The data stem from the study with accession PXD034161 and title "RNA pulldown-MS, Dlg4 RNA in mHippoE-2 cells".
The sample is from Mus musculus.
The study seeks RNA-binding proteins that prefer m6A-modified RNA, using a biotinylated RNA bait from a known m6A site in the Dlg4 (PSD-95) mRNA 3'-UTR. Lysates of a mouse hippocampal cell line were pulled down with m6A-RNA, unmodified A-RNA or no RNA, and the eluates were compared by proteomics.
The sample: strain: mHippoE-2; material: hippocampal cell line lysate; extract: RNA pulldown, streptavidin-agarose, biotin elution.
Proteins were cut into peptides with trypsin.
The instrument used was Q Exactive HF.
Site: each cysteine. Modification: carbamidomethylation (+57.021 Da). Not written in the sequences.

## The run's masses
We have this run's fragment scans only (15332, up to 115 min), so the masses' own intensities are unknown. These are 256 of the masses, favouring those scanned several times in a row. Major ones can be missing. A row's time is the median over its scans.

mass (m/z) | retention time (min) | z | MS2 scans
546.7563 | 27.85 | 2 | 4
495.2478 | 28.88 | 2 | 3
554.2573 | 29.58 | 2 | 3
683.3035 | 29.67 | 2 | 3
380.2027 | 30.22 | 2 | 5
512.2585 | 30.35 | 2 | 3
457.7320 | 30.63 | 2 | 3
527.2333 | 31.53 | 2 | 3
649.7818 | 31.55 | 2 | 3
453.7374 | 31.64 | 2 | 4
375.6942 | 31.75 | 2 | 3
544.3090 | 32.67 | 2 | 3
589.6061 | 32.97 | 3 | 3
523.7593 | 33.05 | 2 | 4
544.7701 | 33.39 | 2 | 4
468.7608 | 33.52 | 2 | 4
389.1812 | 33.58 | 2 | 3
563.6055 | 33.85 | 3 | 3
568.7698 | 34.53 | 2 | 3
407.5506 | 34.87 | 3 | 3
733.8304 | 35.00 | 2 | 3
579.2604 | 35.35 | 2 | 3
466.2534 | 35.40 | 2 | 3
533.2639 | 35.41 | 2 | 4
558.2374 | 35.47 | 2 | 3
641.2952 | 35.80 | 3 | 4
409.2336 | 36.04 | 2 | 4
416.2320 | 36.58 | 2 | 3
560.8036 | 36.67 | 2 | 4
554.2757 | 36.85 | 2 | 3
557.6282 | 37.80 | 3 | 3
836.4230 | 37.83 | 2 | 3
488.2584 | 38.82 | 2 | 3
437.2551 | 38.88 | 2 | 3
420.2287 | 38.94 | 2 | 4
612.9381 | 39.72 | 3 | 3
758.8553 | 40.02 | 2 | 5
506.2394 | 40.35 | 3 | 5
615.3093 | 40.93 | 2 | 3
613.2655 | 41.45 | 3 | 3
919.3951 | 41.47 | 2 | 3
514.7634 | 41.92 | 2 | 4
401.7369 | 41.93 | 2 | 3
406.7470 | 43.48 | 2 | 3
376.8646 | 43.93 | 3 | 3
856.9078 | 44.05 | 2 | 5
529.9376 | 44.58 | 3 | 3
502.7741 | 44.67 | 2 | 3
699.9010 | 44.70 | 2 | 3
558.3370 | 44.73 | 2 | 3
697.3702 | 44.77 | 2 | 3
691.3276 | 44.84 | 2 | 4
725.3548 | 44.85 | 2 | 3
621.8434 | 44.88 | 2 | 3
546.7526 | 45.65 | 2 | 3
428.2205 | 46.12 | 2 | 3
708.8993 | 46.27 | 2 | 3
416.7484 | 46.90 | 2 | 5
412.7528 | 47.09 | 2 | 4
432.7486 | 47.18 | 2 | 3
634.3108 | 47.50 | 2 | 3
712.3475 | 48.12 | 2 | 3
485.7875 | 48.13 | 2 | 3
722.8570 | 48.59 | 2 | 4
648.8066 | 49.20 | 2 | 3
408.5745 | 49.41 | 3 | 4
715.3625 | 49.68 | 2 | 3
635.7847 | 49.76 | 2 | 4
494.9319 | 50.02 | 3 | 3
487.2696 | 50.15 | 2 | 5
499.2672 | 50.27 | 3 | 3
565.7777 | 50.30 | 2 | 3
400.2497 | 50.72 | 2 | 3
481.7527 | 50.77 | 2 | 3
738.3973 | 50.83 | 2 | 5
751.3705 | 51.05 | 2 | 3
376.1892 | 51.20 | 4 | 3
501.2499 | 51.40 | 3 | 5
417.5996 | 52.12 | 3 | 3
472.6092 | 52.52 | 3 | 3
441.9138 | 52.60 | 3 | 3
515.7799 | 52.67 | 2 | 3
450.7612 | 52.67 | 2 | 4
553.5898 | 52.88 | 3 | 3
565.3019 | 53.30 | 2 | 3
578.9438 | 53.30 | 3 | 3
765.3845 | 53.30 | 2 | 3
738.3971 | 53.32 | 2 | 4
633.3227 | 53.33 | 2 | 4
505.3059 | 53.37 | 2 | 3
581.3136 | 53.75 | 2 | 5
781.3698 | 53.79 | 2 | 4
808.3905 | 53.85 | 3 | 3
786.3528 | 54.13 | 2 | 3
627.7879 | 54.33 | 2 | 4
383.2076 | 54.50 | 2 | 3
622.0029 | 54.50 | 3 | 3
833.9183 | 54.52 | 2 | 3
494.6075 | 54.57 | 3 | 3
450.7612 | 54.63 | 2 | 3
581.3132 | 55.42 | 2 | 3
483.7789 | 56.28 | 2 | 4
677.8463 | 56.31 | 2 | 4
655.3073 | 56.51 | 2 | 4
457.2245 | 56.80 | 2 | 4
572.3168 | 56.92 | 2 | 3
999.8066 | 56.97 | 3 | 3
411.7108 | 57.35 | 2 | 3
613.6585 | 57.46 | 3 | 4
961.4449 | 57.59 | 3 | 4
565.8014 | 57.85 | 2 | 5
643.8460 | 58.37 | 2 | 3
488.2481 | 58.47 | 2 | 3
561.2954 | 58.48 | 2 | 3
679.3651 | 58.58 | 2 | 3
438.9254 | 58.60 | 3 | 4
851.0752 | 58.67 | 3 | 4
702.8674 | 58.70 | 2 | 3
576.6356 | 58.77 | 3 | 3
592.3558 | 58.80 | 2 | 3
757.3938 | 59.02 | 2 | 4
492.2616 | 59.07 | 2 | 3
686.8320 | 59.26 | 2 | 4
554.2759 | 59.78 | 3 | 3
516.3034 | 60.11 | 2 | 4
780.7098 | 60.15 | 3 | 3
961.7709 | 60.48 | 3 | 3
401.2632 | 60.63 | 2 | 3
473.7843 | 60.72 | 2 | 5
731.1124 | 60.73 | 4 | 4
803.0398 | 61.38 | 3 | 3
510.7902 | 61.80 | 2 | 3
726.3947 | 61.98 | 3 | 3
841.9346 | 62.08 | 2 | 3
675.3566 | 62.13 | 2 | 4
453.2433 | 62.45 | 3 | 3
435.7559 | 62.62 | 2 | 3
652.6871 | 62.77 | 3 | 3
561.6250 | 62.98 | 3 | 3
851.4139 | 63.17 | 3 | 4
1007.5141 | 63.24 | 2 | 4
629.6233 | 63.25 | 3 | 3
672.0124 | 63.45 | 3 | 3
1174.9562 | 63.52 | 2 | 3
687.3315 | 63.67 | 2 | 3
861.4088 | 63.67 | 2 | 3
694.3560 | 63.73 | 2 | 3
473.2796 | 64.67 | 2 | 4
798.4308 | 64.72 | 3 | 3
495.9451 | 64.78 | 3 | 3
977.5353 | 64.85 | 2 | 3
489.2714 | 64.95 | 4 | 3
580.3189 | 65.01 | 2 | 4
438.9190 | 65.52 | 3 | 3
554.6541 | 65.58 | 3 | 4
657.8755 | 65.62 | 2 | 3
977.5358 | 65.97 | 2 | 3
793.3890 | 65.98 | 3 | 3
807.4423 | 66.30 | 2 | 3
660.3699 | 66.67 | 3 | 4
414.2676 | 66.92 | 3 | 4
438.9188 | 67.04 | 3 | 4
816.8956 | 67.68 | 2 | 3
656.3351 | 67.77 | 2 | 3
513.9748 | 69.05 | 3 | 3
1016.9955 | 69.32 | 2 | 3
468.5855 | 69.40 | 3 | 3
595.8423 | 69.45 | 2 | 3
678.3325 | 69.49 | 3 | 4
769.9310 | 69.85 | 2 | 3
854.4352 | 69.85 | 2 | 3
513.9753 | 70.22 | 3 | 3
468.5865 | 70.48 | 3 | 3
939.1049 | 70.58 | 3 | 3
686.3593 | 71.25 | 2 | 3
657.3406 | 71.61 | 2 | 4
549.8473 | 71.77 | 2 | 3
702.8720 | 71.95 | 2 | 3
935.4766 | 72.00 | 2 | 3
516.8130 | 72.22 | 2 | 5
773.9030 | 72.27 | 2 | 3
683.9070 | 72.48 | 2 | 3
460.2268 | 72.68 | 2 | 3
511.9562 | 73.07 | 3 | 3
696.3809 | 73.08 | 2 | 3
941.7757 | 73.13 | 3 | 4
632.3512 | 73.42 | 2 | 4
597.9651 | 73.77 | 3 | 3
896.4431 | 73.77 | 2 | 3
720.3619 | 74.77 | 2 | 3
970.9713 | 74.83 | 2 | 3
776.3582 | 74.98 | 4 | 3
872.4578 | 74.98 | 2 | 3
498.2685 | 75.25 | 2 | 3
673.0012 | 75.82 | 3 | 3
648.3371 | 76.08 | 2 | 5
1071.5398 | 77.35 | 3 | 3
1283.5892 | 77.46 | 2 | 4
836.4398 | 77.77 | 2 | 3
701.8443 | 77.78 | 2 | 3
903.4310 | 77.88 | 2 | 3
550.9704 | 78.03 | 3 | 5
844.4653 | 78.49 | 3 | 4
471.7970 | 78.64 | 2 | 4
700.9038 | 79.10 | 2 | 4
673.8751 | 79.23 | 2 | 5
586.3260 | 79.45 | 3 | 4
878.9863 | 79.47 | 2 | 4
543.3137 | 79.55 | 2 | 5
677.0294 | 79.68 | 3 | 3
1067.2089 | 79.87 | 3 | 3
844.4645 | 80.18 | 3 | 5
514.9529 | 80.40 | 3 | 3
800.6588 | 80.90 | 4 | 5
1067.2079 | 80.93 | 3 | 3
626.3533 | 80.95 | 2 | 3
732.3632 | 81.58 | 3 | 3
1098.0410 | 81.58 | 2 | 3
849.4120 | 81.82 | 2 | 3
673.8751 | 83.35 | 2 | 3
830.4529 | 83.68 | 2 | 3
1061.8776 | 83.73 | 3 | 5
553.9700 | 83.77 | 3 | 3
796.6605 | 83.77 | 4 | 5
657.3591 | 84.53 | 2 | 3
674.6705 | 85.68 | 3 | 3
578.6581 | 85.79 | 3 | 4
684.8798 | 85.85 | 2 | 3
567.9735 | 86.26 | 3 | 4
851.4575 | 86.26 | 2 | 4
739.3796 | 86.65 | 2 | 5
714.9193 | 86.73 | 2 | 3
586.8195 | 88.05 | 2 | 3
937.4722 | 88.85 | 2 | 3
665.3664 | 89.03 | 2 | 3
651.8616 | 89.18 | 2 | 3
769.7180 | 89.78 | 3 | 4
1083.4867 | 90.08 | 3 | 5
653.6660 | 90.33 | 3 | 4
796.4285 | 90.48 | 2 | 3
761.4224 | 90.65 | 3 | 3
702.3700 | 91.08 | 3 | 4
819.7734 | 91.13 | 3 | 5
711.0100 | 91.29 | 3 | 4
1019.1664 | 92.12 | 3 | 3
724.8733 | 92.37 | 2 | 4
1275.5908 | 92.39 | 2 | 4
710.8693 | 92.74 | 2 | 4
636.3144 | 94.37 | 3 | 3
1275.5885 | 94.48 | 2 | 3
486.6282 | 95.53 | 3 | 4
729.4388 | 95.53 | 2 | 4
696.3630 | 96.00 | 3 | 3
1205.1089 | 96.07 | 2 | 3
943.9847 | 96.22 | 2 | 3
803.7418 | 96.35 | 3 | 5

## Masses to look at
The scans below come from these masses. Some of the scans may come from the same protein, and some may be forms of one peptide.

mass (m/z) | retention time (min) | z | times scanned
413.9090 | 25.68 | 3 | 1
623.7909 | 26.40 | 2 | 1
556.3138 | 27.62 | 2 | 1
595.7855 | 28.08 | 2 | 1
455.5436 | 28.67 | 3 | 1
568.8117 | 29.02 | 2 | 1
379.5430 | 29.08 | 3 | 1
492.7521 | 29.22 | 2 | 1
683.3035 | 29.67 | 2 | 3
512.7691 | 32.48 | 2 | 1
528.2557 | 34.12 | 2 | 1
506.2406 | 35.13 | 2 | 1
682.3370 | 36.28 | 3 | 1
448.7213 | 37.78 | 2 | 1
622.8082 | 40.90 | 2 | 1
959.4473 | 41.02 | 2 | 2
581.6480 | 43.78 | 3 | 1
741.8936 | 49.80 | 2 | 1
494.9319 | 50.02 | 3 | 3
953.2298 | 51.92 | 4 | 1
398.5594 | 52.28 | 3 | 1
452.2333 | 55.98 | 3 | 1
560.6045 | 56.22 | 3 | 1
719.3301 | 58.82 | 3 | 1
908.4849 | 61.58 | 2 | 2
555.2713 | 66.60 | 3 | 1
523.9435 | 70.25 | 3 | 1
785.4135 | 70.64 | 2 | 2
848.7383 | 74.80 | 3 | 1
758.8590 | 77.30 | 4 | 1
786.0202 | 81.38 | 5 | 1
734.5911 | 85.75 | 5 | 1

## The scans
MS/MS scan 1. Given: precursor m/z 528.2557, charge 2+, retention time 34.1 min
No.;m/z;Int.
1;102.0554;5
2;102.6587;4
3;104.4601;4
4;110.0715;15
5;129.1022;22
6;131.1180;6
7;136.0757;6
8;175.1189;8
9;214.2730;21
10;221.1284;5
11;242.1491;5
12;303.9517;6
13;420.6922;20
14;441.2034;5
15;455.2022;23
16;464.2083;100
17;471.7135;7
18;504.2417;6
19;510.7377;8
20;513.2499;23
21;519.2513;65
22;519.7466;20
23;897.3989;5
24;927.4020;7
Matches: none found

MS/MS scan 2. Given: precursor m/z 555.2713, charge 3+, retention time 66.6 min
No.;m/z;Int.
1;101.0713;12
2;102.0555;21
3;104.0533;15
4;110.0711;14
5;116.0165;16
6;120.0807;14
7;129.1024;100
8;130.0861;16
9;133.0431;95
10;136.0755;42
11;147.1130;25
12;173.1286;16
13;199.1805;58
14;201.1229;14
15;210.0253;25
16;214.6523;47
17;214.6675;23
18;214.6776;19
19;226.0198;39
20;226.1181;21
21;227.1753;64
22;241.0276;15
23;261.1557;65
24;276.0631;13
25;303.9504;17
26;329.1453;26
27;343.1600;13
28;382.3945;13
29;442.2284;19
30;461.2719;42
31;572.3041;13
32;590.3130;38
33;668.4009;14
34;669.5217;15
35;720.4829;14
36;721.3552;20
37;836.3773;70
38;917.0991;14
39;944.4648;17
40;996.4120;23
Matches:
  ILVDNLCDMETVNK, firm
Protein: Protein phosphatase 1 regulatory subunit 12A (Ppp1r12a, Q9DBR7)
Assigned peaks: y1-H2O 129.10, Imm-C(cam) 133.04, y7 836.38, y2 261.16, b2 227.18, a2 199.18, y4 461.27, y5 590.31, VDN internal 329.15, y1 147.11, y8 996.41, Imm-E 102.06, y6 721.36, LVDN internal 442.23, y1-NH3 130.09, Imm-M 104.05, b6 668.40, DNL internal 343.16, y5-H2O 572.30

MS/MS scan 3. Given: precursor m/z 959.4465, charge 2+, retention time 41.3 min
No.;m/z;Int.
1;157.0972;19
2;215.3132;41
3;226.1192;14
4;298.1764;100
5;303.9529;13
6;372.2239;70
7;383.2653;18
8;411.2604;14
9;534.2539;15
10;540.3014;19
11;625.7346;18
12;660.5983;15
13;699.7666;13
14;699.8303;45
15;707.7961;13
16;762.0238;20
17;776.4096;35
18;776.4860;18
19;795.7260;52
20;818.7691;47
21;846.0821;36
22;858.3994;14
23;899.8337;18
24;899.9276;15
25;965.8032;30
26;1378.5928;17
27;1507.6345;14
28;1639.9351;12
Matches:
  SPLIESTANM[Oxidation]ENN[Deamidated]QPQK, speculative
  SPLIESTANM[Oxidation]EN[Deamidated]NQPQK, speculative
  SPLIESTANM[Oxidation]ENNQ[Deamidated]PQK, speculative
These differ only in where the modification sits.
Protein: Protein phosphatase 1 regulatory subunit 12A (Ppp1r12a, Q9DBR7)
Assigned peaks under the best match: b3 298.18, y3 372.22, b5 540.30, a2 157.10, a4 383.27, y12 1378.59, y7 858.40, y13 1507.63, b4 411.26

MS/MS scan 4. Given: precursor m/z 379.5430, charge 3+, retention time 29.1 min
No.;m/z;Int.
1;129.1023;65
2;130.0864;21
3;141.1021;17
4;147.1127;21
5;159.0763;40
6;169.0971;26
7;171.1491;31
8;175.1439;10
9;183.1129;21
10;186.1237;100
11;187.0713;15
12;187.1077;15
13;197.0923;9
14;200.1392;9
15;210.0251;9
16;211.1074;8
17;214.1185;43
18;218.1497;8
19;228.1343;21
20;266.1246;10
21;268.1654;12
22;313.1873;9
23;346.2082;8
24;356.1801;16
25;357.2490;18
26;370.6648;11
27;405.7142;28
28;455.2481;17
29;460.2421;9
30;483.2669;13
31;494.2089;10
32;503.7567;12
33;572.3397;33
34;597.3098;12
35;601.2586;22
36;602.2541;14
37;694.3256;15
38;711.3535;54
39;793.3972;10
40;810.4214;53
Matches:
  INVVNNHQAK, firm
Protein: Polymerase delta-interacting protein 3 (Poldip3, Q8BG81)
Assigned peaks: y1-H2O 129.10, y6 711.35, y7 810.42, y7++ 405.71, y1 147.11, y1-NH3 130.09, b2 228.13, y8++ 455.25, y6++ 356.18, y6-NH3 694.33, y4 483.27, y9-NH3++ 503.76, y5 597.31, y7-NH3 793.40, NNHQ internal 494.21, a2 200.14, NVV internal 313.19, b8++ 460.24, b2-NH3 211.11, y2 218.15, y3 346.21

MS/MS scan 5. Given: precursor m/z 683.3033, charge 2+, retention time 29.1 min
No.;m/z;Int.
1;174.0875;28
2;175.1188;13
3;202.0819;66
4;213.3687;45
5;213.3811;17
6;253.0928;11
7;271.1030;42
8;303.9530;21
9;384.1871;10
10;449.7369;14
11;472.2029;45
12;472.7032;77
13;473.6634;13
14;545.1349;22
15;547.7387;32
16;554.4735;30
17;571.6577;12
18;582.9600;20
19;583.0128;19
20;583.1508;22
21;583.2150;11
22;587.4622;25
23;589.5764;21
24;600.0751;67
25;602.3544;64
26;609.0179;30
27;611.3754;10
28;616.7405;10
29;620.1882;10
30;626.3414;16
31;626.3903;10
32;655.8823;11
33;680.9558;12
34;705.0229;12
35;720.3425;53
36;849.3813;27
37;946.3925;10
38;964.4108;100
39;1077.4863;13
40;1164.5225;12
Matches:
  NSSIN[Deamidated]EGSTYHR, firm
Protein: Protein phosphatase 1 regulatory subunit 12A (Ppp1r12a, Q9DBR7)
Assigned peaks: y8 964.41, b2 202.08, y6 720.34, b3-H2O 271.10, a2 174.09, y7 849.38, y1 175.12, y9 1077.49, y10 1164.52, y8-H2O 946.39, b4-H2O 384.19

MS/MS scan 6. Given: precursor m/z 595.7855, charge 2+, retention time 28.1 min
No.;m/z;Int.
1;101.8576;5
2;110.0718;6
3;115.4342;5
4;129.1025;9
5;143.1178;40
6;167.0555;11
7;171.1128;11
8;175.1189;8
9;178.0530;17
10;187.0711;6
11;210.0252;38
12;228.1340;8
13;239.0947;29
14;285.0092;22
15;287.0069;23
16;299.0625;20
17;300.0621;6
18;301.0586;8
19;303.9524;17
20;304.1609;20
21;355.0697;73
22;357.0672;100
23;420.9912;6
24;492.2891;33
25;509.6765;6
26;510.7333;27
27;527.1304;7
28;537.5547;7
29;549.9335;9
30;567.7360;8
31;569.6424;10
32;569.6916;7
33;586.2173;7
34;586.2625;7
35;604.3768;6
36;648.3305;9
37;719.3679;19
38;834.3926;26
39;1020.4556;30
Matches:
  GLGEDASKEER, firm
Protein: Protein Shroom3 (Shroom3, Q9QXN0)
Assigned peaks: a2 143.12, y9 1020.46, y9++ 510.73, y7 834.39, y2 304.16, y6 719.37, b2 171.11, y5 648.33, y1 175.12, b3 228.13

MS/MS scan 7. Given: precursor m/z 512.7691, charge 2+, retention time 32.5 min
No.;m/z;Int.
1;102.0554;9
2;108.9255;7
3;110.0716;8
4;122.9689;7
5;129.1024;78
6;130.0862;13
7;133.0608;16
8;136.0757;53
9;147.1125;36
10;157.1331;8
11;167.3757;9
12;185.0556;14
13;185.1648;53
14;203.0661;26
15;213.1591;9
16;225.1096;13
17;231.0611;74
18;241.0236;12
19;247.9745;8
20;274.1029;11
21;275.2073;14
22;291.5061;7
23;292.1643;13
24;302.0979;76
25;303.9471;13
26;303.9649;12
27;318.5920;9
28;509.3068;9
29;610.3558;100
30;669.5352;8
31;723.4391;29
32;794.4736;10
Matches:
  DDAITAYKK, firm
Protein: Polymerase delta-interacting protein 3 (Poldip3, Q8BG81)
Assigned peaks: y5 610.36, y1-H2O 129.10, b3 302.10, b2 231.06, Imm-Y 136.08, y1 147.11, y6 723.44, a2 203.07, y2 275.21, YK internal 292.16, y1-NH3 130.09, a3 274.10, y7 794.47, y4 509.31

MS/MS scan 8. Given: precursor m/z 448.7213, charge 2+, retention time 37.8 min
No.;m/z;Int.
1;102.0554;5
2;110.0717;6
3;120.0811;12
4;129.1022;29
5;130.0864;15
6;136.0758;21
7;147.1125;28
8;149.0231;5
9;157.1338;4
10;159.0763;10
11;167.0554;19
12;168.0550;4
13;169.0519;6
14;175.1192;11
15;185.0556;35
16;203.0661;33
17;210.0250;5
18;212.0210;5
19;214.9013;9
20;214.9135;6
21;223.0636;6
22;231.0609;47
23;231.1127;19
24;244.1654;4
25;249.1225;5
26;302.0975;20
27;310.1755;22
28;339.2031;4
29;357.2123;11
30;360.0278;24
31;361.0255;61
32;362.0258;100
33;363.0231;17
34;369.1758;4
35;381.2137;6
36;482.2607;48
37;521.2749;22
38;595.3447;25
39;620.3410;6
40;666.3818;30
Compared with scan 7, this peptide measures about 128.10 Da lighter. The peaks in common include scan 7's b2, b3 and y1. Shifted by that mass: scan 7's y4 to 381.21 (y3 here), y5 to 482.26 (y4 here), y6 to 595.34 (y5 here), y7 to 666.38 (y6 here).
Matches:
  DDAITAYK, firm
Protein: Polymerase delta-interacting protein 3 (Poldip3, Q8BG81)
Assigned peaks: y4 482.26, b2 231.06, a2 203.07, y6 666.38, y1-H2O 129.10, y1 147.11, y5 595.34, y2 310.18, Imm-Y 136.08, b3 302.10, y1-NH3 130.09, AITA internal 357.21, y3 381.21

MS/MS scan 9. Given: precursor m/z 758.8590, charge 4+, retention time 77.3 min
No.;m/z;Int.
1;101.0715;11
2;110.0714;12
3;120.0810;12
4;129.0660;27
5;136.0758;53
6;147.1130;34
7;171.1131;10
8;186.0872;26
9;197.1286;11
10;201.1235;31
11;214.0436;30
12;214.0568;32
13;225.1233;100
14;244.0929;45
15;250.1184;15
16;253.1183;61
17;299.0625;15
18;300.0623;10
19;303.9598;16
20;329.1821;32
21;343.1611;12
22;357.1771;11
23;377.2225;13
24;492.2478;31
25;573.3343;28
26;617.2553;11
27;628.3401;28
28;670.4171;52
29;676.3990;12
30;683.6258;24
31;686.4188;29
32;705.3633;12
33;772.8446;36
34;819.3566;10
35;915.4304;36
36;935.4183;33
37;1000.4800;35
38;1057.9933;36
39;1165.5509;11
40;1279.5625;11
Matches:
  GADINYANVDGLTALHQACIDDNVDMVK, firm
Protein: Protein phosphatase 1 regulatory subunit 12A (Ppp1r12a, Q9DBR7)
Assigned peaks: Imm-Y 136.08, b3 244.09, y19++ 1057.99, y13++ 772.84, y16++ 915.43, y18++ 1000.48, y1 147.11, y8 935.42, a4 329.18, y4 492.25, b2 129.07, AN internal 186.09, y3 377.22, DIN internal 343.16, Imm-H 110.07, y6 705.36, b6-NH3 617.26, a2 101.07, b4 357.18, y11 1279.56, GL internal 171.11, b8 819.36

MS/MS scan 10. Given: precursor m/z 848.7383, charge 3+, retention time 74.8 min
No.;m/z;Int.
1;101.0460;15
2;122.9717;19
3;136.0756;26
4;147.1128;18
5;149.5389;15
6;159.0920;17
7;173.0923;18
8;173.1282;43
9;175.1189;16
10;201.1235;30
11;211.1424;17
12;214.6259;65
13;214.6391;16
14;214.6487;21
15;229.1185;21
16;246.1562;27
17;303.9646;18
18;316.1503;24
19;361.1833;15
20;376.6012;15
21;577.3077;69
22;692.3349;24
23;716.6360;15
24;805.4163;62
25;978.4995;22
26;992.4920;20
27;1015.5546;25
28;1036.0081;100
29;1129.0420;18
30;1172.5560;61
Matches:
  EASWSEDRPGTPESPLLDAPFSR, good
Protein: Protein Shroom3 (Shroom3, Q9QXN0)
Assigned peaks: y19++ 1036.01, y5 577.31, y7 805.42, y21++ 1172.56, LD-CO internal 201.12, y9 1015.55, y6 692.33, LD internal 229.12, y18++ 992.49, y20++ 1129.04, a2 173.09, PL internal 211.14, Imm-W 159.09, y1 175.12

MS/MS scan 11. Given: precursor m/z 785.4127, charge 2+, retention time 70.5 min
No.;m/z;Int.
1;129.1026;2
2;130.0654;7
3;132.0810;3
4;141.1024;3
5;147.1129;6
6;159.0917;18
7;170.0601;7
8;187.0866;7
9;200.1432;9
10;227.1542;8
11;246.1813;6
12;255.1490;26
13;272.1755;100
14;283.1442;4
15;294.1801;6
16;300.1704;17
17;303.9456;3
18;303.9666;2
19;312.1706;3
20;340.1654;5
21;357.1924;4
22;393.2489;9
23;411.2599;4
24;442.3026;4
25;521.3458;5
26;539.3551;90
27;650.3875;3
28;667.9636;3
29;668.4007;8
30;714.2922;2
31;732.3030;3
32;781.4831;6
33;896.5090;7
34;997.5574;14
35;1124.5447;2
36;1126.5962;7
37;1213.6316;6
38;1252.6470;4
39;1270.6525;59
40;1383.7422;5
Matches:
  WIGSETDLEPPVVK, firm
Protein: Protein phosphatase 1 regulatory subunit 12A (Ppp1r12a, Q9DBR7)
Assigned peaks: a2 272.18, y5 539.36, y12 1270.65, Imm-W 159.09, b2 300.17, y9 997.56, PPVV internal 393.25, y6 668.40, y8 896.51, y10 1126.60, y1 147.11, PPV internal 294.18, y7 781.48, y11 1213.63, y2 246.18, y13 1383.74, y12-H2O 1252.65, y4 442.30, b3 357.19, y6-H2O 650.39, y1-H2O 129.10

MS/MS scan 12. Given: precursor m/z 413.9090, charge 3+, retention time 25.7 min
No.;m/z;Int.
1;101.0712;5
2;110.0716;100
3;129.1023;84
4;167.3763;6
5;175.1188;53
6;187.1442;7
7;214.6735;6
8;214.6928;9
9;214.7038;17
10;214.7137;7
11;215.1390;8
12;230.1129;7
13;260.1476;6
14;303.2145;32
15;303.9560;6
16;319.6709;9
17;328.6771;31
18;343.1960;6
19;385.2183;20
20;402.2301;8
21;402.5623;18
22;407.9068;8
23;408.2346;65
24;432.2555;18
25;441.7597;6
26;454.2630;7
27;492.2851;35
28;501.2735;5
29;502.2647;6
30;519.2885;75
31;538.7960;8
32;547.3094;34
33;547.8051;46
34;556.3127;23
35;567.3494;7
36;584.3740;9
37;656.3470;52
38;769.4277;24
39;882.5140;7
Matches:
  KQTLLHSEKR, firm
Protein: Protein phosphatase 1 regulatory subunit 12A (Ppp1r12a, Q9DBR7)
Assigned peaks: Imm-H 110.07, y4 519.29, precursor-NH3+++ 408.23, y1 175.12, y5 656.35, y9-NH3++ 547.81, y8++ 492.29, y9-H2O++ 547.31, y2 303.21, y5++ 328.68, y6 769.43, y9++ 556.31, y6++ 385.22, y3 432.26, b5 584.37, y5-H2O++ 319.67, precursor-H2O+++ 407.91, TL internal 215.14, TL-CO internal 187.14, QT internal 230.11, b5-NH3 567.35, b4-NH3 454.26, y7 882.51, y4++ 260.15, y7++ 441.76, QTL internal 343.20, y4-NH3 502.26, Imm-Q 101.07, y4-H2O 501.27

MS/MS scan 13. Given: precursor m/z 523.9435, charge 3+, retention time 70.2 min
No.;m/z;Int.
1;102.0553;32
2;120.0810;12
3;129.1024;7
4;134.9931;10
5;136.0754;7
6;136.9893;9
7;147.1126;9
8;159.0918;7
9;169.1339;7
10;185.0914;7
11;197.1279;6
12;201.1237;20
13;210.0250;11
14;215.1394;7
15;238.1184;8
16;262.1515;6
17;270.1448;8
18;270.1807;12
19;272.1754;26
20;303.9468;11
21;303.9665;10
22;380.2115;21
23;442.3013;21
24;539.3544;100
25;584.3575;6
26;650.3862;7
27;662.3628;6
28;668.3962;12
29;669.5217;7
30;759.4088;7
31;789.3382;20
Same neutral mass as scan 11, in a different charge state and at about the same time. Recurring here: scan 11's y1, y4, y5 and y6.
Matches:
  WIGSETDLEPPVVK, good
Protein: Protein phosphatase 1 regulatory subunit 12A (Ppp1r12a, Q9DBR7)
Assigned peaks: y5 539.35, Imm-E 102.06, a2 272.18, y4 442.30, b7 789.34, y6 668.40, y5++ 270.18, y1 147.11, Imm-W 159.09, y6-H2O 650.39, y1-H2O 129.10, PV-CO internal 169.13, PV internal 197.13

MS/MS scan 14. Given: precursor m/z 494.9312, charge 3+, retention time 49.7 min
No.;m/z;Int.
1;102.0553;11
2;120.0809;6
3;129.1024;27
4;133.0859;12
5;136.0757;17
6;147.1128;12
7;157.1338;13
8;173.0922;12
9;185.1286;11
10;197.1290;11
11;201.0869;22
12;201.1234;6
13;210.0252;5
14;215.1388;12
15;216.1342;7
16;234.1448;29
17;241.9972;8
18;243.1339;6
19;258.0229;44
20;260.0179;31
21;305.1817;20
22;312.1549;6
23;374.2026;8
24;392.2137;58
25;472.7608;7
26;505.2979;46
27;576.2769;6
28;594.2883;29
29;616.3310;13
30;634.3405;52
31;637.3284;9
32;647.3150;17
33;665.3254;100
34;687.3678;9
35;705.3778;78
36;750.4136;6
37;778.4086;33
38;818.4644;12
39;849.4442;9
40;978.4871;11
Matches:
  KTGSYGALAEISASK, firm
Protein: Protein phosphatase 1 regulatory subunit 12A (Ppp1r12a, Q9DBR7)
Assigned peaks: b7 665.33, y7 705.38, y4 392.21, y6 634.34, y5 505.30, b8 778.41, b6 594.29, y2 234.14, y1-H2O 129.10, AE internal 201.09, y3 305.18, b7-H2O 647.32, Imm-Y 136.08, AL-CO internal 157.13, y6-H2O 616.33, y1 147.11, AE-CO internal 173.09, EI-CO internal 215.14, y8 818.46, Imm-E 102.06, AL internal 185.13, b10 978.49, a7 637.33, b9 849.44, y7-H2O 687.37, b4 374.20, y2-H2O 216.13, a8 750.41, EI internal 243.13, IS internal 201.12, b6-H2O 576.28

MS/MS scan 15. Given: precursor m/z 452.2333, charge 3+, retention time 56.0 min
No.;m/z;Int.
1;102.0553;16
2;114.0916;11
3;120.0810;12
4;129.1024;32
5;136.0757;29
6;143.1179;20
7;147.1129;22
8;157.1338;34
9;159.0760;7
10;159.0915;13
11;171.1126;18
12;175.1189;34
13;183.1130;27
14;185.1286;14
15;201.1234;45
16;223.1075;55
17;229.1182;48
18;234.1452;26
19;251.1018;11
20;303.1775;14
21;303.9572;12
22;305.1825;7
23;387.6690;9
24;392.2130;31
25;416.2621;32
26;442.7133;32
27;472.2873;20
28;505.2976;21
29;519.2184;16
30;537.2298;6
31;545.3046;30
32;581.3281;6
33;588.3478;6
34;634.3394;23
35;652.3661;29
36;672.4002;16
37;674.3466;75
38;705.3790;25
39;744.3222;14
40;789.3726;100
Against scan 14, the neutral mass is about 128.09 Da lighter. Shared peaks include scan 14's y1, y2, y3, y4, y5, y6 and y7. Shifted by that mass: that scan's b7 to 537.23 (b6 here).
Matches:
  TGSYGALAEISASK, firm
Protein: Protein phosphatase 1 regulatory subunit 12A (Ppp1r12a, Q9DBR7)
Assigned peaks: y1-H2O 129.10, y4 392.21, Imm-Y 136.08, y2 234.15, y7 705.38, y6 634.34, y1 147.11, y5 505.30, Imm-E 102.06, b6-H2O 519.22, y3 305.18, b2 159.08, b6 537.23

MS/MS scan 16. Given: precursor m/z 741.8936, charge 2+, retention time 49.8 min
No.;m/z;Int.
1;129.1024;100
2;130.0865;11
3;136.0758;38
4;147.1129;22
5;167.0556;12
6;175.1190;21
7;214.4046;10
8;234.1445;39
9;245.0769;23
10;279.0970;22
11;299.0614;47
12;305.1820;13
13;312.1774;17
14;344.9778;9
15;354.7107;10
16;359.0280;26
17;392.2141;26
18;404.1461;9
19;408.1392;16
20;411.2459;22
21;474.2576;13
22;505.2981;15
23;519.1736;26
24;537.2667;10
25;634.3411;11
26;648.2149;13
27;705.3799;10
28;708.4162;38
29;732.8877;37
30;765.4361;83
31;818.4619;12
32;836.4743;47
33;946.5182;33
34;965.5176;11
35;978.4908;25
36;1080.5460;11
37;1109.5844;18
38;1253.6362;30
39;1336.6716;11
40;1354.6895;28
The same neutral mass as scan 14, in a different charge state and at about the same time. Shared peaks include scan 14's y1, y2, y3, y4, y5, y6, y7 and y8.
Matches:
  KTGSYGALAEISASK, firm
Protein: Protein phosphatase 1 regulatory subunit 12A (Ppp1r12a, Q9DBR7)
Assigned peaks: y1-H2O 129.10, y2 234.14, Imm-Y 136.08, precursor-H2O++ 732.89, y10 946.52, y13 1253.64, y14 1354.69, y4 392.21, b10 978.49, y1 147.11, y11 1109.58, y5 505.30, y3 305.18, y8 818.46, y6 634.34, y1-NH3 130.09, b14 1336.67, y7 705.38, b5 537.27

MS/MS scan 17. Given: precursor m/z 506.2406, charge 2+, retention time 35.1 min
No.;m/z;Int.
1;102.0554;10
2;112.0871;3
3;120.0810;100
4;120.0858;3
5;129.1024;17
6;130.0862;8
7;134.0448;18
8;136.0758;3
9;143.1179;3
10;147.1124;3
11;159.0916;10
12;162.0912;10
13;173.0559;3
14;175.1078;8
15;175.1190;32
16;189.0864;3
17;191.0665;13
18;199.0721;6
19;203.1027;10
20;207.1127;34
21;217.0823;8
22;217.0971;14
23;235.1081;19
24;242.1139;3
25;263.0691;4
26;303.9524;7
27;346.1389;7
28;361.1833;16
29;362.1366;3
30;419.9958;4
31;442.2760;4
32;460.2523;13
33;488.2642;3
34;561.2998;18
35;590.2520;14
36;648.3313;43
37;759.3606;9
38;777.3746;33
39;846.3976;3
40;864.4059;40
Matches:
  FSESTVADR, firm
Protein: Protein Shroom3 (Shroom3, Q9QXN0)
Assigned peaks: Imm-F 120.08, y6 648.33, y8 864.41, a2 207.11, y7 777.37, y1 175.12, b2 235.11, y5 561.30, y3 361.18, b2-H2O 217.10, y4 460.25, Imm-E 102.06, y7-H2O 759.36, SE internal 217.08, b3-H2O 346.14, SE-H2O internal 199.07, ST internal 189.09, y8-H2O 846.40, Imm-R-NH3 112.09

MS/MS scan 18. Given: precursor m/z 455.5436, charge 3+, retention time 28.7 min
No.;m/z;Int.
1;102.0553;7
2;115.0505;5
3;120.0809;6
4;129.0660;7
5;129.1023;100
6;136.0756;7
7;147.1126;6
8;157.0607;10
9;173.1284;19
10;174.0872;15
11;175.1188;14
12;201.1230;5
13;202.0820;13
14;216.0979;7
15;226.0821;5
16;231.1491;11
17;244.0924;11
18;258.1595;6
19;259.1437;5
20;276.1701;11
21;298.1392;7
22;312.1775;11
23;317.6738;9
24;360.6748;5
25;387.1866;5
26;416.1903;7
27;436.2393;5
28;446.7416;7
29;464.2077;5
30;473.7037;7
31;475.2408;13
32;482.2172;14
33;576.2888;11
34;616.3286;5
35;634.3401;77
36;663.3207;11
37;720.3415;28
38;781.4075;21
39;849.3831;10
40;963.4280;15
Compared with scan 5, the neutral mass is about 0.98 Da lighter. Shared peaks include scan 5's b2, y1, y6 and y7. Shifted by that mass: that scan's y8 to 963.43.
Matches:
  NSSINEGSTYHR, firm
Protein: Protein phosphatase 1 regulatory subunit 12A (Ppp1r12a, Q9DBR7)
Assigned peaks: y6 720.34, y8 963.43, a2 174.09, y1 175.12, y8++ 482.22, b2 202.08, y3 475.24, y4 576.29, y2 312.18, y5 663.32, y7 849.38, Imm-Y 136.08, y7-H2O++ 416.19, y8-NH3++ 473.70, Imm-E 102.06, y6++ 360.67

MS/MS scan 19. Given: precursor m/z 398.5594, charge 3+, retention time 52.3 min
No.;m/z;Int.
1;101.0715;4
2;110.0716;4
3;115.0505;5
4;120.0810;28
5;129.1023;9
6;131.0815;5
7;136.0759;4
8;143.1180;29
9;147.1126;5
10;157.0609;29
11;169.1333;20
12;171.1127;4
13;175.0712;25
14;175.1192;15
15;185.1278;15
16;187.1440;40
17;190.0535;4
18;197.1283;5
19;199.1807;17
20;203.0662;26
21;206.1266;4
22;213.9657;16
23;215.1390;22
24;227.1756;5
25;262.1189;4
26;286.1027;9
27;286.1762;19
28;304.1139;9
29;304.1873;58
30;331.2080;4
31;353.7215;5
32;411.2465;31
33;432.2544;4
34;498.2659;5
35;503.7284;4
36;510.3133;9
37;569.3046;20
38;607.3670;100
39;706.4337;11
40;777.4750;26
Matches:
  SDTLAVPVHVR, firm
Protein: Protein Shroom3 (Shroom3, Q9QXN0)
Assigned peaks: y5 607.37, y5++ 304.19, TL-CO internal 187.14, y3 411.25, AV-CO internal 143.12, y7 777.48, b2 203.07, a2 175.07, TL internal 215.14, VP-CO internal 169.13, TLA internal 286.18, LA internal 185.13, y1 175.12, y6 706.43, b3-H2O 286.10, b3 304.11, y4 510.31, y6++ 353.72, VP internal 197.13, y9+++ 331.21, Imm-H 110.07, AV internal 171.11, y3++ 206.13

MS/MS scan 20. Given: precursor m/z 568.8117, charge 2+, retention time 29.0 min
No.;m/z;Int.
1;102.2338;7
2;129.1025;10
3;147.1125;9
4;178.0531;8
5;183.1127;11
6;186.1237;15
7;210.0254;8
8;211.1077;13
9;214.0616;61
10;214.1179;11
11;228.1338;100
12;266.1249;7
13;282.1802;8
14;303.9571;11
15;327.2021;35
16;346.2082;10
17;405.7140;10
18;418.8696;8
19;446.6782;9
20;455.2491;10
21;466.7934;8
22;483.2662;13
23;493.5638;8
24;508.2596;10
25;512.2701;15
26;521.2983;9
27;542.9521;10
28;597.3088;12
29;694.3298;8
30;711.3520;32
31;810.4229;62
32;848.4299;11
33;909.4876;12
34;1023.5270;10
Same neutral mass as scan 4, at another charge and at about the same time. The peaks in common include that scan's y1, y3, y4, y5, y6, y7, y7++ and y8++.
Matches:
  INVVNNHQAK, firm
Protein: Polymerase delta-interacting protein 3 (Poldip3, Q8BG81)
Assigned peaks: b2 228.13, y7 810.42, b3 327.20, y6 711.35, NV-CO internal 186.12, y9++ 512.27, y4 483.27, b2-NH3 211.11, y8 909.49, y5 597.31, NV internal 214.12, y8++ 455.25, y1-H2O 129.10, y3 346.21, y9 1023.53, y7++ 405.71, y1 147.11, y6-NH3 694.33, HQ internal 266.12

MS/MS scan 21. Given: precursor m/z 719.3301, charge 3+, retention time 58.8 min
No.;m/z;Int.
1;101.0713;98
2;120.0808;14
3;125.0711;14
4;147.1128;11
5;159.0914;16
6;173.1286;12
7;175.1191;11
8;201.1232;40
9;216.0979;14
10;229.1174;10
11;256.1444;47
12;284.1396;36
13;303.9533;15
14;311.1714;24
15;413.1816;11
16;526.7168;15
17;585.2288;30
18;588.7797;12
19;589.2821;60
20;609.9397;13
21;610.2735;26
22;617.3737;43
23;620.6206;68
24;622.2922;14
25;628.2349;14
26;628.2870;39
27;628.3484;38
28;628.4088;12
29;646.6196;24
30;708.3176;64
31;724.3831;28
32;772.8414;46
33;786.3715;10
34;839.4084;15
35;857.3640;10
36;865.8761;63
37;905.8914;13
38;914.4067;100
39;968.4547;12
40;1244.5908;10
Matches:
  LSQPWEGDFQEDHNANLR, firm
Protein: Protein Shroom3 (Shroom3, Q9QXN0)
Assigned peaks: y15++ 914.41, Imm-Q 101.07, y12++ 708.32, y14++ 865.88, PW-CO internal 256.14, y13++ 772.84, b2 201.12, PW internal 284.14, PWEGD internal 585.23, y6 724.38, y15+++ isotope 610.27, b3-H2O 311.17, Imm-W 159.09, y7 839.41, y10++ 622.29, Imm-F 120.08, SQ internal 216.10, y15+++ 609.94, y15-NH3++ 905.89, y8 968.45, a2 173.13, y1 175.12, PWE internal 413.18, y14-NH3++ 857.36

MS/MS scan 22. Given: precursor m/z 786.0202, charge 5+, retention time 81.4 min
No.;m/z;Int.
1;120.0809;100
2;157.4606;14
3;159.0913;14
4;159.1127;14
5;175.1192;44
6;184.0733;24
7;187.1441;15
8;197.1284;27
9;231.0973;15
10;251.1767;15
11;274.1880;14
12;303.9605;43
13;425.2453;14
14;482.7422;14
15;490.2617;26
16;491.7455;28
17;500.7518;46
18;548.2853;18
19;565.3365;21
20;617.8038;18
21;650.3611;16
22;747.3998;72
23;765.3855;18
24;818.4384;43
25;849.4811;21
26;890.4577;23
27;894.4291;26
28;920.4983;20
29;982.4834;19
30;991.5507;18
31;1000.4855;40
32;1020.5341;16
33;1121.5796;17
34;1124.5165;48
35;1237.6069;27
Matches:
  EKDSAPTAVTIPVAPTVVNAAAPSTTTLTTTTAGTVSEVR, tentative
Protein: Protein phosphatase 1 regulatory subunit 12A (Ppp1r12a, Q9DBR7), if the peptide is right
Assigned peaks: y7 747.40, b10++ 500.75, y1 175.12, y8 818.44, b10-H2O++ 491.75, PV internal 197.13, y4 490.26, PVAPTV internal 565.34, b10-H2O 982.48, b11-H2O++ 548.29, y11 1121.58, y10 1020.53, y2 274.19

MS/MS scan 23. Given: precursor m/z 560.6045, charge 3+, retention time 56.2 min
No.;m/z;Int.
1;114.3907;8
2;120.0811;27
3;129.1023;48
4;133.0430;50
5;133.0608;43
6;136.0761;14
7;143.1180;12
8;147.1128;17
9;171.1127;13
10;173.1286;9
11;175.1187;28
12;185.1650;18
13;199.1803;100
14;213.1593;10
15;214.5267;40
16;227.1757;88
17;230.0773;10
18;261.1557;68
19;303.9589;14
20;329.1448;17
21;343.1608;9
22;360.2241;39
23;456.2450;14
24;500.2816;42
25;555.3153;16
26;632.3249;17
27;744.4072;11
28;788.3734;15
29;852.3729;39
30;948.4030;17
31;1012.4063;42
Against scan 2, this peptide measures about 16.00 Da heavier. Shared peaks include that scan's b2, y1 and y2. Moved by the same mass: scan 2's y7 to 852.37, y8 to 1012.41.
Matches:
  ILVDNLCDM[Oxidation]ETVNK, firm
Protein: Protein phosphatase 1 regulatory subunit 12A (Ppp1r12a, Q9DBR7)
Assigned peaks: a2 199.18, b2 227.18, y2 261.16, Imm-C(cam) 133.04, y1-H2O 129.10, y8 1012.41, y3 360.22, y7 852.37, LV-CO internal 185.17, y1 147.11, VDN internal 329.14, y8-CH4SO 948.40, b5 555.32, y7-CH4SO 788.37, DN internal 230.08, LV internal 213.16, DNL internal 343.16

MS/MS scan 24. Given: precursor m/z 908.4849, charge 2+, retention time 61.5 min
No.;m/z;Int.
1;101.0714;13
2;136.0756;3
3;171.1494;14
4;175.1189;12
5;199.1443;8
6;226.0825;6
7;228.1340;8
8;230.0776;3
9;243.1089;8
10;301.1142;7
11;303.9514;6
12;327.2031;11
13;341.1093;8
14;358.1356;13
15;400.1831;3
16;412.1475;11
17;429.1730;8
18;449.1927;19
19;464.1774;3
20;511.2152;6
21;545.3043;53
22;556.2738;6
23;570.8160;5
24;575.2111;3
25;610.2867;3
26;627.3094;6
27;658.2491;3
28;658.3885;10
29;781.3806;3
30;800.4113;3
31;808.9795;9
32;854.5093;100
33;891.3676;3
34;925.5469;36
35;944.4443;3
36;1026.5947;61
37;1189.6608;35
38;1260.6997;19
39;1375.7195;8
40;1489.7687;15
Matches:
  VVQNDAYTAPVLPSSVR, firm
Protein: Polymerase delta-interacting protein 3 (Poldip3, Q8BG81)
Assigned peaks: y8 854.51, y10 1026.59, y5 545.30, y9 925.55, y11 1189.66, y12 1260.70, y14 1489.77, a2 171.15, Imm-Q 101.07, QND internal 358.14, y1 175.12, b3 327.20, y6 658.39, b2 199.14, QN internal 243.11, y13 1375.72, VQ internal 228.13, QNDA internal 429.17, NDA internal 301.11, b6 627.31, b5 556.27, Imm-Y 136.08, NDAY internal 464.18, b9-H2O 944.44, b6-NH3 610.29, ND internal 230.08, y15-H2O++ 800.41

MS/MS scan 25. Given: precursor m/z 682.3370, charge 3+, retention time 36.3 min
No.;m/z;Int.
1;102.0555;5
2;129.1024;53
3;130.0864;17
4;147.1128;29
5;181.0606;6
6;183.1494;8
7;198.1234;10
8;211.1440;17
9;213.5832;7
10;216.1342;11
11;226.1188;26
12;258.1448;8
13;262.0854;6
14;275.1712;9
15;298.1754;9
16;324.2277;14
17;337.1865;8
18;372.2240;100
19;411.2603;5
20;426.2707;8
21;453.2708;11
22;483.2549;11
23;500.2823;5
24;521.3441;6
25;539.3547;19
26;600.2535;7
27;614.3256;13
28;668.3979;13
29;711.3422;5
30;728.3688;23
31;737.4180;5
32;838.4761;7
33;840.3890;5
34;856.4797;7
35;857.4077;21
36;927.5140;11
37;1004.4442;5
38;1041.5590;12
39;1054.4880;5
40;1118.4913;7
Matches:
  KSPLIESTANM[Oxidation]ENNQPQK, firm
Protein: Protein phosphatase 1 regulatory subunit 12A (Ppp1r12a, Q9DBR7)
Assigned peaks: y3 372.22, y1-H2O 129.10, y1 147.11, QP internal 226.12, y6 728.37, y7 857.41, b5 539.35, y1-NH3 130.09, PL internal 211.14, PLI internal 324.23, b6 668.40, y5 614.33, b10 1041.56, b2 216.13, PLIE internal 453.27, b9 927.51, y4-NH3 483.25, b2-H2O 198.12, SPL internal 298.18, y2 275.17, PL-CO internal 183.15, b4 426.27, y2-NH3 258.14, b8 856.48, y9 1118.49, NM[Oxidation] internal 262.09, b5-H2O 521.34, y7-NH3 840.39, y9-CH4SO 1054.49, y6-NH3 711.34, SPLI internal 411.26, y8 1004.44, y4 500.28, Imm-E 102.06, b7-H2O 737.42

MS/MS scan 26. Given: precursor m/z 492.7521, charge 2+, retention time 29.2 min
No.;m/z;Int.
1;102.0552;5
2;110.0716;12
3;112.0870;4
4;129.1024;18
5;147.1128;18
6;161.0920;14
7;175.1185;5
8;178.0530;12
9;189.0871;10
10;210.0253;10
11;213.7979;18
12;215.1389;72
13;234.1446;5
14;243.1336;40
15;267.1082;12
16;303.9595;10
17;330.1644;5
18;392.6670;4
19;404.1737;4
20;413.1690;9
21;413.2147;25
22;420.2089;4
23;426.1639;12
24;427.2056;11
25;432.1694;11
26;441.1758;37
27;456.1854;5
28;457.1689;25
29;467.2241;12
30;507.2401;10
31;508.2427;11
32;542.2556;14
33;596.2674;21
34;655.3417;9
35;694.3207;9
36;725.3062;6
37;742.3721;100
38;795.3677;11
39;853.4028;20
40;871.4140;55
Matches:
  IESLEHEK, firm
Protein: Protein phosphatase 1 regulatory subunit 12A (Ppp1r12a, Q9DBR7)
Assigned peaks: y6 742.37, a2 215.14, y7 871.41, b2 243.13, y3 413.21, y7-H2O 853.40, y1 147.11, y1-H2O 129.10, y4 542.26, SLEH internal 467.22, EH internal 267.11, Imm-H 110.07, y7-H2O++ 427.21, y5 655.34, Imm-E 102.06, b3 330.16

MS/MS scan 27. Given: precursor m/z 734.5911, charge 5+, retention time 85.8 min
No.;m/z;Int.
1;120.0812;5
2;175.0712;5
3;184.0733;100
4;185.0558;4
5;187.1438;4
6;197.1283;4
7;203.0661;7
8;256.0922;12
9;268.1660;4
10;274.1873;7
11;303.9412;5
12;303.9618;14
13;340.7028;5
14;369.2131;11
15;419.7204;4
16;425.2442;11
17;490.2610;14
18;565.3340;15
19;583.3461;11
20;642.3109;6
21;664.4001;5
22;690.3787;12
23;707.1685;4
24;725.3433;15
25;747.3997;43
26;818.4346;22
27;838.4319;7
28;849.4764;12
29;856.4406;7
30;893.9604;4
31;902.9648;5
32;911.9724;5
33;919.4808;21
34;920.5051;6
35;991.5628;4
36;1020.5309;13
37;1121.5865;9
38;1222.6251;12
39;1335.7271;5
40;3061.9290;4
Matches:
  DSAPTAVTIPVAPTVVNAAAPSTTTLTTTTAGTVSEVR, good
Protein: Protein phosphatase 1 regulatory subunit 12A (Ppp1r12a, Q9DBR7)
Assigned peaks: y7 747.40, y8 818.43, y9 919.48, PVAPTV internal 565.33, b8-H2O 725.34, y4 490.26, y10 1020.53, b3-H2O 256.09, y12 1222.63, y6 690.38, PTAV internal 369.21, PTAVTI internal 583.35, y11 1121.59, b2 203.07, b9 856.44, y2 274.19, b9-H2O 838.43, b7 642.31, y18-H2O++ 902.96, y18++ 911.97, a2 175.07, PV internal 197.13, PVA internal 268.17, b2-H2O 185.06

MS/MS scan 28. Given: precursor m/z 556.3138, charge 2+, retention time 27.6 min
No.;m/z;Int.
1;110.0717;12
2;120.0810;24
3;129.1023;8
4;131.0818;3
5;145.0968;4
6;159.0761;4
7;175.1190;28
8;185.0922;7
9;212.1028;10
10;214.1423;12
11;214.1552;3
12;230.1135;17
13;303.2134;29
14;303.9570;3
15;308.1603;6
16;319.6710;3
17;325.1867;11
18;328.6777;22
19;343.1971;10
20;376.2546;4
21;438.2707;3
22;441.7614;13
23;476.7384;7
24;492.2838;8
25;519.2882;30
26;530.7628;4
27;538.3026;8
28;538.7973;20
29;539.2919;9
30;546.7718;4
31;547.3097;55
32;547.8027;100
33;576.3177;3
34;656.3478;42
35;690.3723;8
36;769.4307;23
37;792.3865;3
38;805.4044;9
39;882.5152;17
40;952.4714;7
Relative to scan 12, this peptide measures about 128.09 Da lighter. The peaks in common include that scan's y2, y4, y5, y5++, y6, y7, y7++ and y8++.
Matches:
  QTLLHSEKR, firm
Protein: Protein phosphatase 1 regulatory subunit 12A (Ppp1r12a, Q9DBR7)
Assigned peaks: precursor-NH3++ 547.80, precursor-H2O++ 547.31, y5 656.35, y4 519.29, y2 303.21, y1 175.12, y6 769.43, y5++ 328.68, b2 230.11, y7 882.52, y7++ 441.76, Imm-H 110.07, b3-H2O 325.19, b2-H2O 212.10, b3 343.20, y8++ 492.28, y5-H2O++ 319.67, b5-NH3 576.32, b7-NH3 792.39, b4-H2O 438.27

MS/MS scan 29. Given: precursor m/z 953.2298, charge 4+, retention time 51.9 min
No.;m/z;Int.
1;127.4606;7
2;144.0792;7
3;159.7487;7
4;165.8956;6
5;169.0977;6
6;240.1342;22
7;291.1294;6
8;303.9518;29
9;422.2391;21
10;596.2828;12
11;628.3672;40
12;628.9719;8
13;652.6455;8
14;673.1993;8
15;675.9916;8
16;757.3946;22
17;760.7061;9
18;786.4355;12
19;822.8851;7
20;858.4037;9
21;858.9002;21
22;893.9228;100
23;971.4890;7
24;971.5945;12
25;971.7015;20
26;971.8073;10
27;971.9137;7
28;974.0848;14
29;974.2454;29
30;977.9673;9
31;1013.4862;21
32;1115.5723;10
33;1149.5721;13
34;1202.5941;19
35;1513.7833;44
Matches:
  TKPM[Oxidation]ASVSNAHTSSTQAAPAAVTAPTLSSNQGTPTSPVK, good
Protein: Protein phosphatase 1 regulatory subunit 12A (Ppp1r12a, Q9DBR7)
Assigned peaks: b18++ 893.92, y15 1513.78, y6 628.37, y15++ 757.39, AAP internal 240.13, b21++ 1013.49, y12 1202.59, y8 786.44, b18+++ 596.28, y11 1115.57, b20++ 977.97, b17++ 858.40, b21+++ 675.99, b16++ 822.89, AP internal 169.10

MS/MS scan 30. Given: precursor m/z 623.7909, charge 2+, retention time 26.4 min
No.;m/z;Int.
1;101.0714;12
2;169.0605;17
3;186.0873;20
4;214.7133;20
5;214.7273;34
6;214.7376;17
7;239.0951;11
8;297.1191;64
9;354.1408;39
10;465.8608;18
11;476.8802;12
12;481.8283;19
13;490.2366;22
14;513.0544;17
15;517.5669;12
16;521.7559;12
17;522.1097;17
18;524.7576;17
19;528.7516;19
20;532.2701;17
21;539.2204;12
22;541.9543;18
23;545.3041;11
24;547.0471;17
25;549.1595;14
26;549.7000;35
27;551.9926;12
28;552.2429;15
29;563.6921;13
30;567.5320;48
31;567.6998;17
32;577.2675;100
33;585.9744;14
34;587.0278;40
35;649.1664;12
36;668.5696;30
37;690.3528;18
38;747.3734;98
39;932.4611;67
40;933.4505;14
Matches:
  EGQGQGLSGNSGR, good
Protein: Protein Shroom3 (Shroom3, Q9QXN0)
Assigned peaks: y6 577.27, y8 747.37, y10 932.46, b3-H2O 297.12, b4-H2O 354.14, y5 490.24, GQ internal 186.09, y7 690.35, b2-H2O 169.06, b6-H2O 539.22, Imm-Q 101.07, y11-H2O++ 521.76

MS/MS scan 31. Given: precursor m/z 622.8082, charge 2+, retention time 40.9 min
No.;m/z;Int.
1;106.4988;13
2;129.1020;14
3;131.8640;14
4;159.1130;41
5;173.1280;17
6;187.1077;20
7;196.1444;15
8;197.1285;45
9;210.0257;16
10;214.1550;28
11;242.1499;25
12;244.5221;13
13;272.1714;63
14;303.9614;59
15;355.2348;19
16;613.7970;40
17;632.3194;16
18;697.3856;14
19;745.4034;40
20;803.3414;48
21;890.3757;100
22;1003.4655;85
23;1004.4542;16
Matches:
  QLLSGANCEPR, good
Protein: Protein Shroom3 (Shroom3, Q9QXN0)
Assigned peaks: y8 890.38, y9 1003.47, y2 272.17, y7 803.34, precursor-H2O++ 613.80, a2 214.16, b2 242.15, b3 355.23

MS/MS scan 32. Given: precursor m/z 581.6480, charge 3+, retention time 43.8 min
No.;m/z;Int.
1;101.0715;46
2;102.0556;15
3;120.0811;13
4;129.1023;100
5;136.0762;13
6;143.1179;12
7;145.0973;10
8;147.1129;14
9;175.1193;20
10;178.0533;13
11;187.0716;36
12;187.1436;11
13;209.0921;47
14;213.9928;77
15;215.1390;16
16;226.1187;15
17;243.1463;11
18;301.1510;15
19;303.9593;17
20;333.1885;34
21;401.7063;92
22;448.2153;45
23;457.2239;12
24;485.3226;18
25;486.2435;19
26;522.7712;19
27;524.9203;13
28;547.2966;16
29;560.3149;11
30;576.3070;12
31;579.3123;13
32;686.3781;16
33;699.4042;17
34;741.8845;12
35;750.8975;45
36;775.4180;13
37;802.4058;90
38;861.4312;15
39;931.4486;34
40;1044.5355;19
Matches:
  NKETLIIEPEKN[Deamidated]ASR, firm
Protein: Protein phosphatase 1 regulatory subunit 12A (Ppp1r12a, Q9DBR7)
Assigned peaks: y7++ 401.71, y7 802.41, y4 448.22, y13++ 750.90, N[Deamidated]A internal 187.07, y8 931.45, y3 333.19, y1 175.12, y9++ 522.77, y9 1044.54, b6 699.40, y12++ 686.38, TL internal 215.14, Imm-E 102.06, b2-NH3 226.12, y10++ 579.31, y5 576.31, y8-H2O++ 457.22, b2 243.15, TL-CO internal 187.14

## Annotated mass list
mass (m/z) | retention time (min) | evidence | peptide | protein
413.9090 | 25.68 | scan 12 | KQTLLHSEKR | Ppp1r12a
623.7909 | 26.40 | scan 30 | EGQGQGLSGNSGR | Shroom3
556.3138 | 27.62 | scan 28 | QTLLHSEKR | Ppp1r12a
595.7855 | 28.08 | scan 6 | GLGEDASKEER | Shroom3
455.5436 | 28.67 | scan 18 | NSSINEGSTYHR | Ppp1r12a
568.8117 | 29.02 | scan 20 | INVVNNHQAK | Poldip3
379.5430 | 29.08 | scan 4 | INVVNNHQAK | Poldip3
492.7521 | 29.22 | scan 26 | IESLEHEK | Ppp1r12a
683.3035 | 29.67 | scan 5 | NSSIN[Deamidated]EGSTYHR | Ppp1r12a
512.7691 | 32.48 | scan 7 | DDAITAYKK | Poldip3
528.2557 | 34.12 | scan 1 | not assigned | -
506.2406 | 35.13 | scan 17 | FSESTVADR | Shroom3
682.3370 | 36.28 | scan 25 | KSPLIESTANM[Oxidation]ENNQPQK | Ppp1r12a
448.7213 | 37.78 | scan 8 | DDAITAYK | Poldip3
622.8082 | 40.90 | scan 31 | QLLSGANCEPR | Shroom3
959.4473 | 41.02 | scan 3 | SPLIESTANM[Oxidation]ENN[Deamidated]QPQK (site uncertain) | Ppp1r12a
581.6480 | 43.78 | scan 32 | NKETLIIEPEKN[Deamidated]ASR | Ppp1r12a
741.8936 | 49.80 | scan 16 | KTGSYGALAEISASK | Ppp1r12a
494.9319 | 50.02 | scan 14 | KTGSYGALAEISASK | Ppp1r12a
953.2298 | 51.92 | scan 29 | TKPM[Oxidation]ASVSNAHTSSTQAAPAAVTAPTLSSNQGTPTSPVK | Ppp1r12a
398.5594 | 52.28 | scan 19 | SDTLAVPVHVR | Shroom3
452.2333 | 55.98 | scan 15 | TGSYGALAEISASK | Ppp1r12a
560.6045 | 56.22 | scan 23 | ILVDNLCDM[Oxidation]ETVNK | Ppp1r12a
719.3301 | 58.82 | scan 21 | LSQPWEGDFQEDHNANLR | Shroom3
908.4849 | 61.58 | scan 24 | VVQNDAYTAPVLPSSVR | Poldip3
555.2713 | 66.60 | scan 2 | ILVDNLCDMETVNK | Ppp1r12a
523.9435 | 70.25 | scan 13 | WIGSETDLEPPVVK | Ppp1r12a
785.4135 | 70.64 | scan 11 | WIGSETDLEPPVVK | Ppp1r12a
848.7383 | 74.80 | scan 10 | EASWSEDRPGTPESPLLDAPFSR | Shroom3
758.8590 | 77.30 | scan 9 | GADINYANVDGLTALHQACIDDNVDMVK | Ppp1r12a
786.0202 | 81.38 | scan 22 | EKDSAPTAVTIPVAPTVVNAAAPSTTTLTTTTAGTVSEVR (uncertain) | Ppp1r12a, if the peptide is right
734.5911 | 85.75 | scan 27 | DSAPTAVTIPVAPTVVNAAAPSTTTLTTTTAGTVSEVR | Ppp1r12a

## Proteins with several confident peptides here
- Scans 2, 3, 5, 9, 11, 12, 13, 14, 15, 16, 18, 23, 25, 26, 27, 28, 29 and 32: 14 peptides of Protein phosphatase 1 regulatory subunit 12A (Ppp1r12a, Q9DBR7). These scans cover residues 17-30, 63-90, 250-263, 286-295, 298-315, 319-341, 374-412, 442-456, 540-551 and 624-661 of its 1029 residues. Scan 22 may belong here too.
- Scans 4, 7, 8, 20 and 24: 4 peptides of Polymerase delta-interacting protein 3 (Poldip3, Q8BG81). These scans cover residues 169-178, 230-246 and 325-333 of its 420 residues.
- Scans 6, 10, 17, 19, 21, 30 and 31: 7 peptides of Protein Shroom3 (Shroom3, Q9QXN0). These scans cover residues 621-638, 644-656, 899-921, 1043-1051, 1182-1192, 1227-1237 and 1854-1864 of its 1986 residues.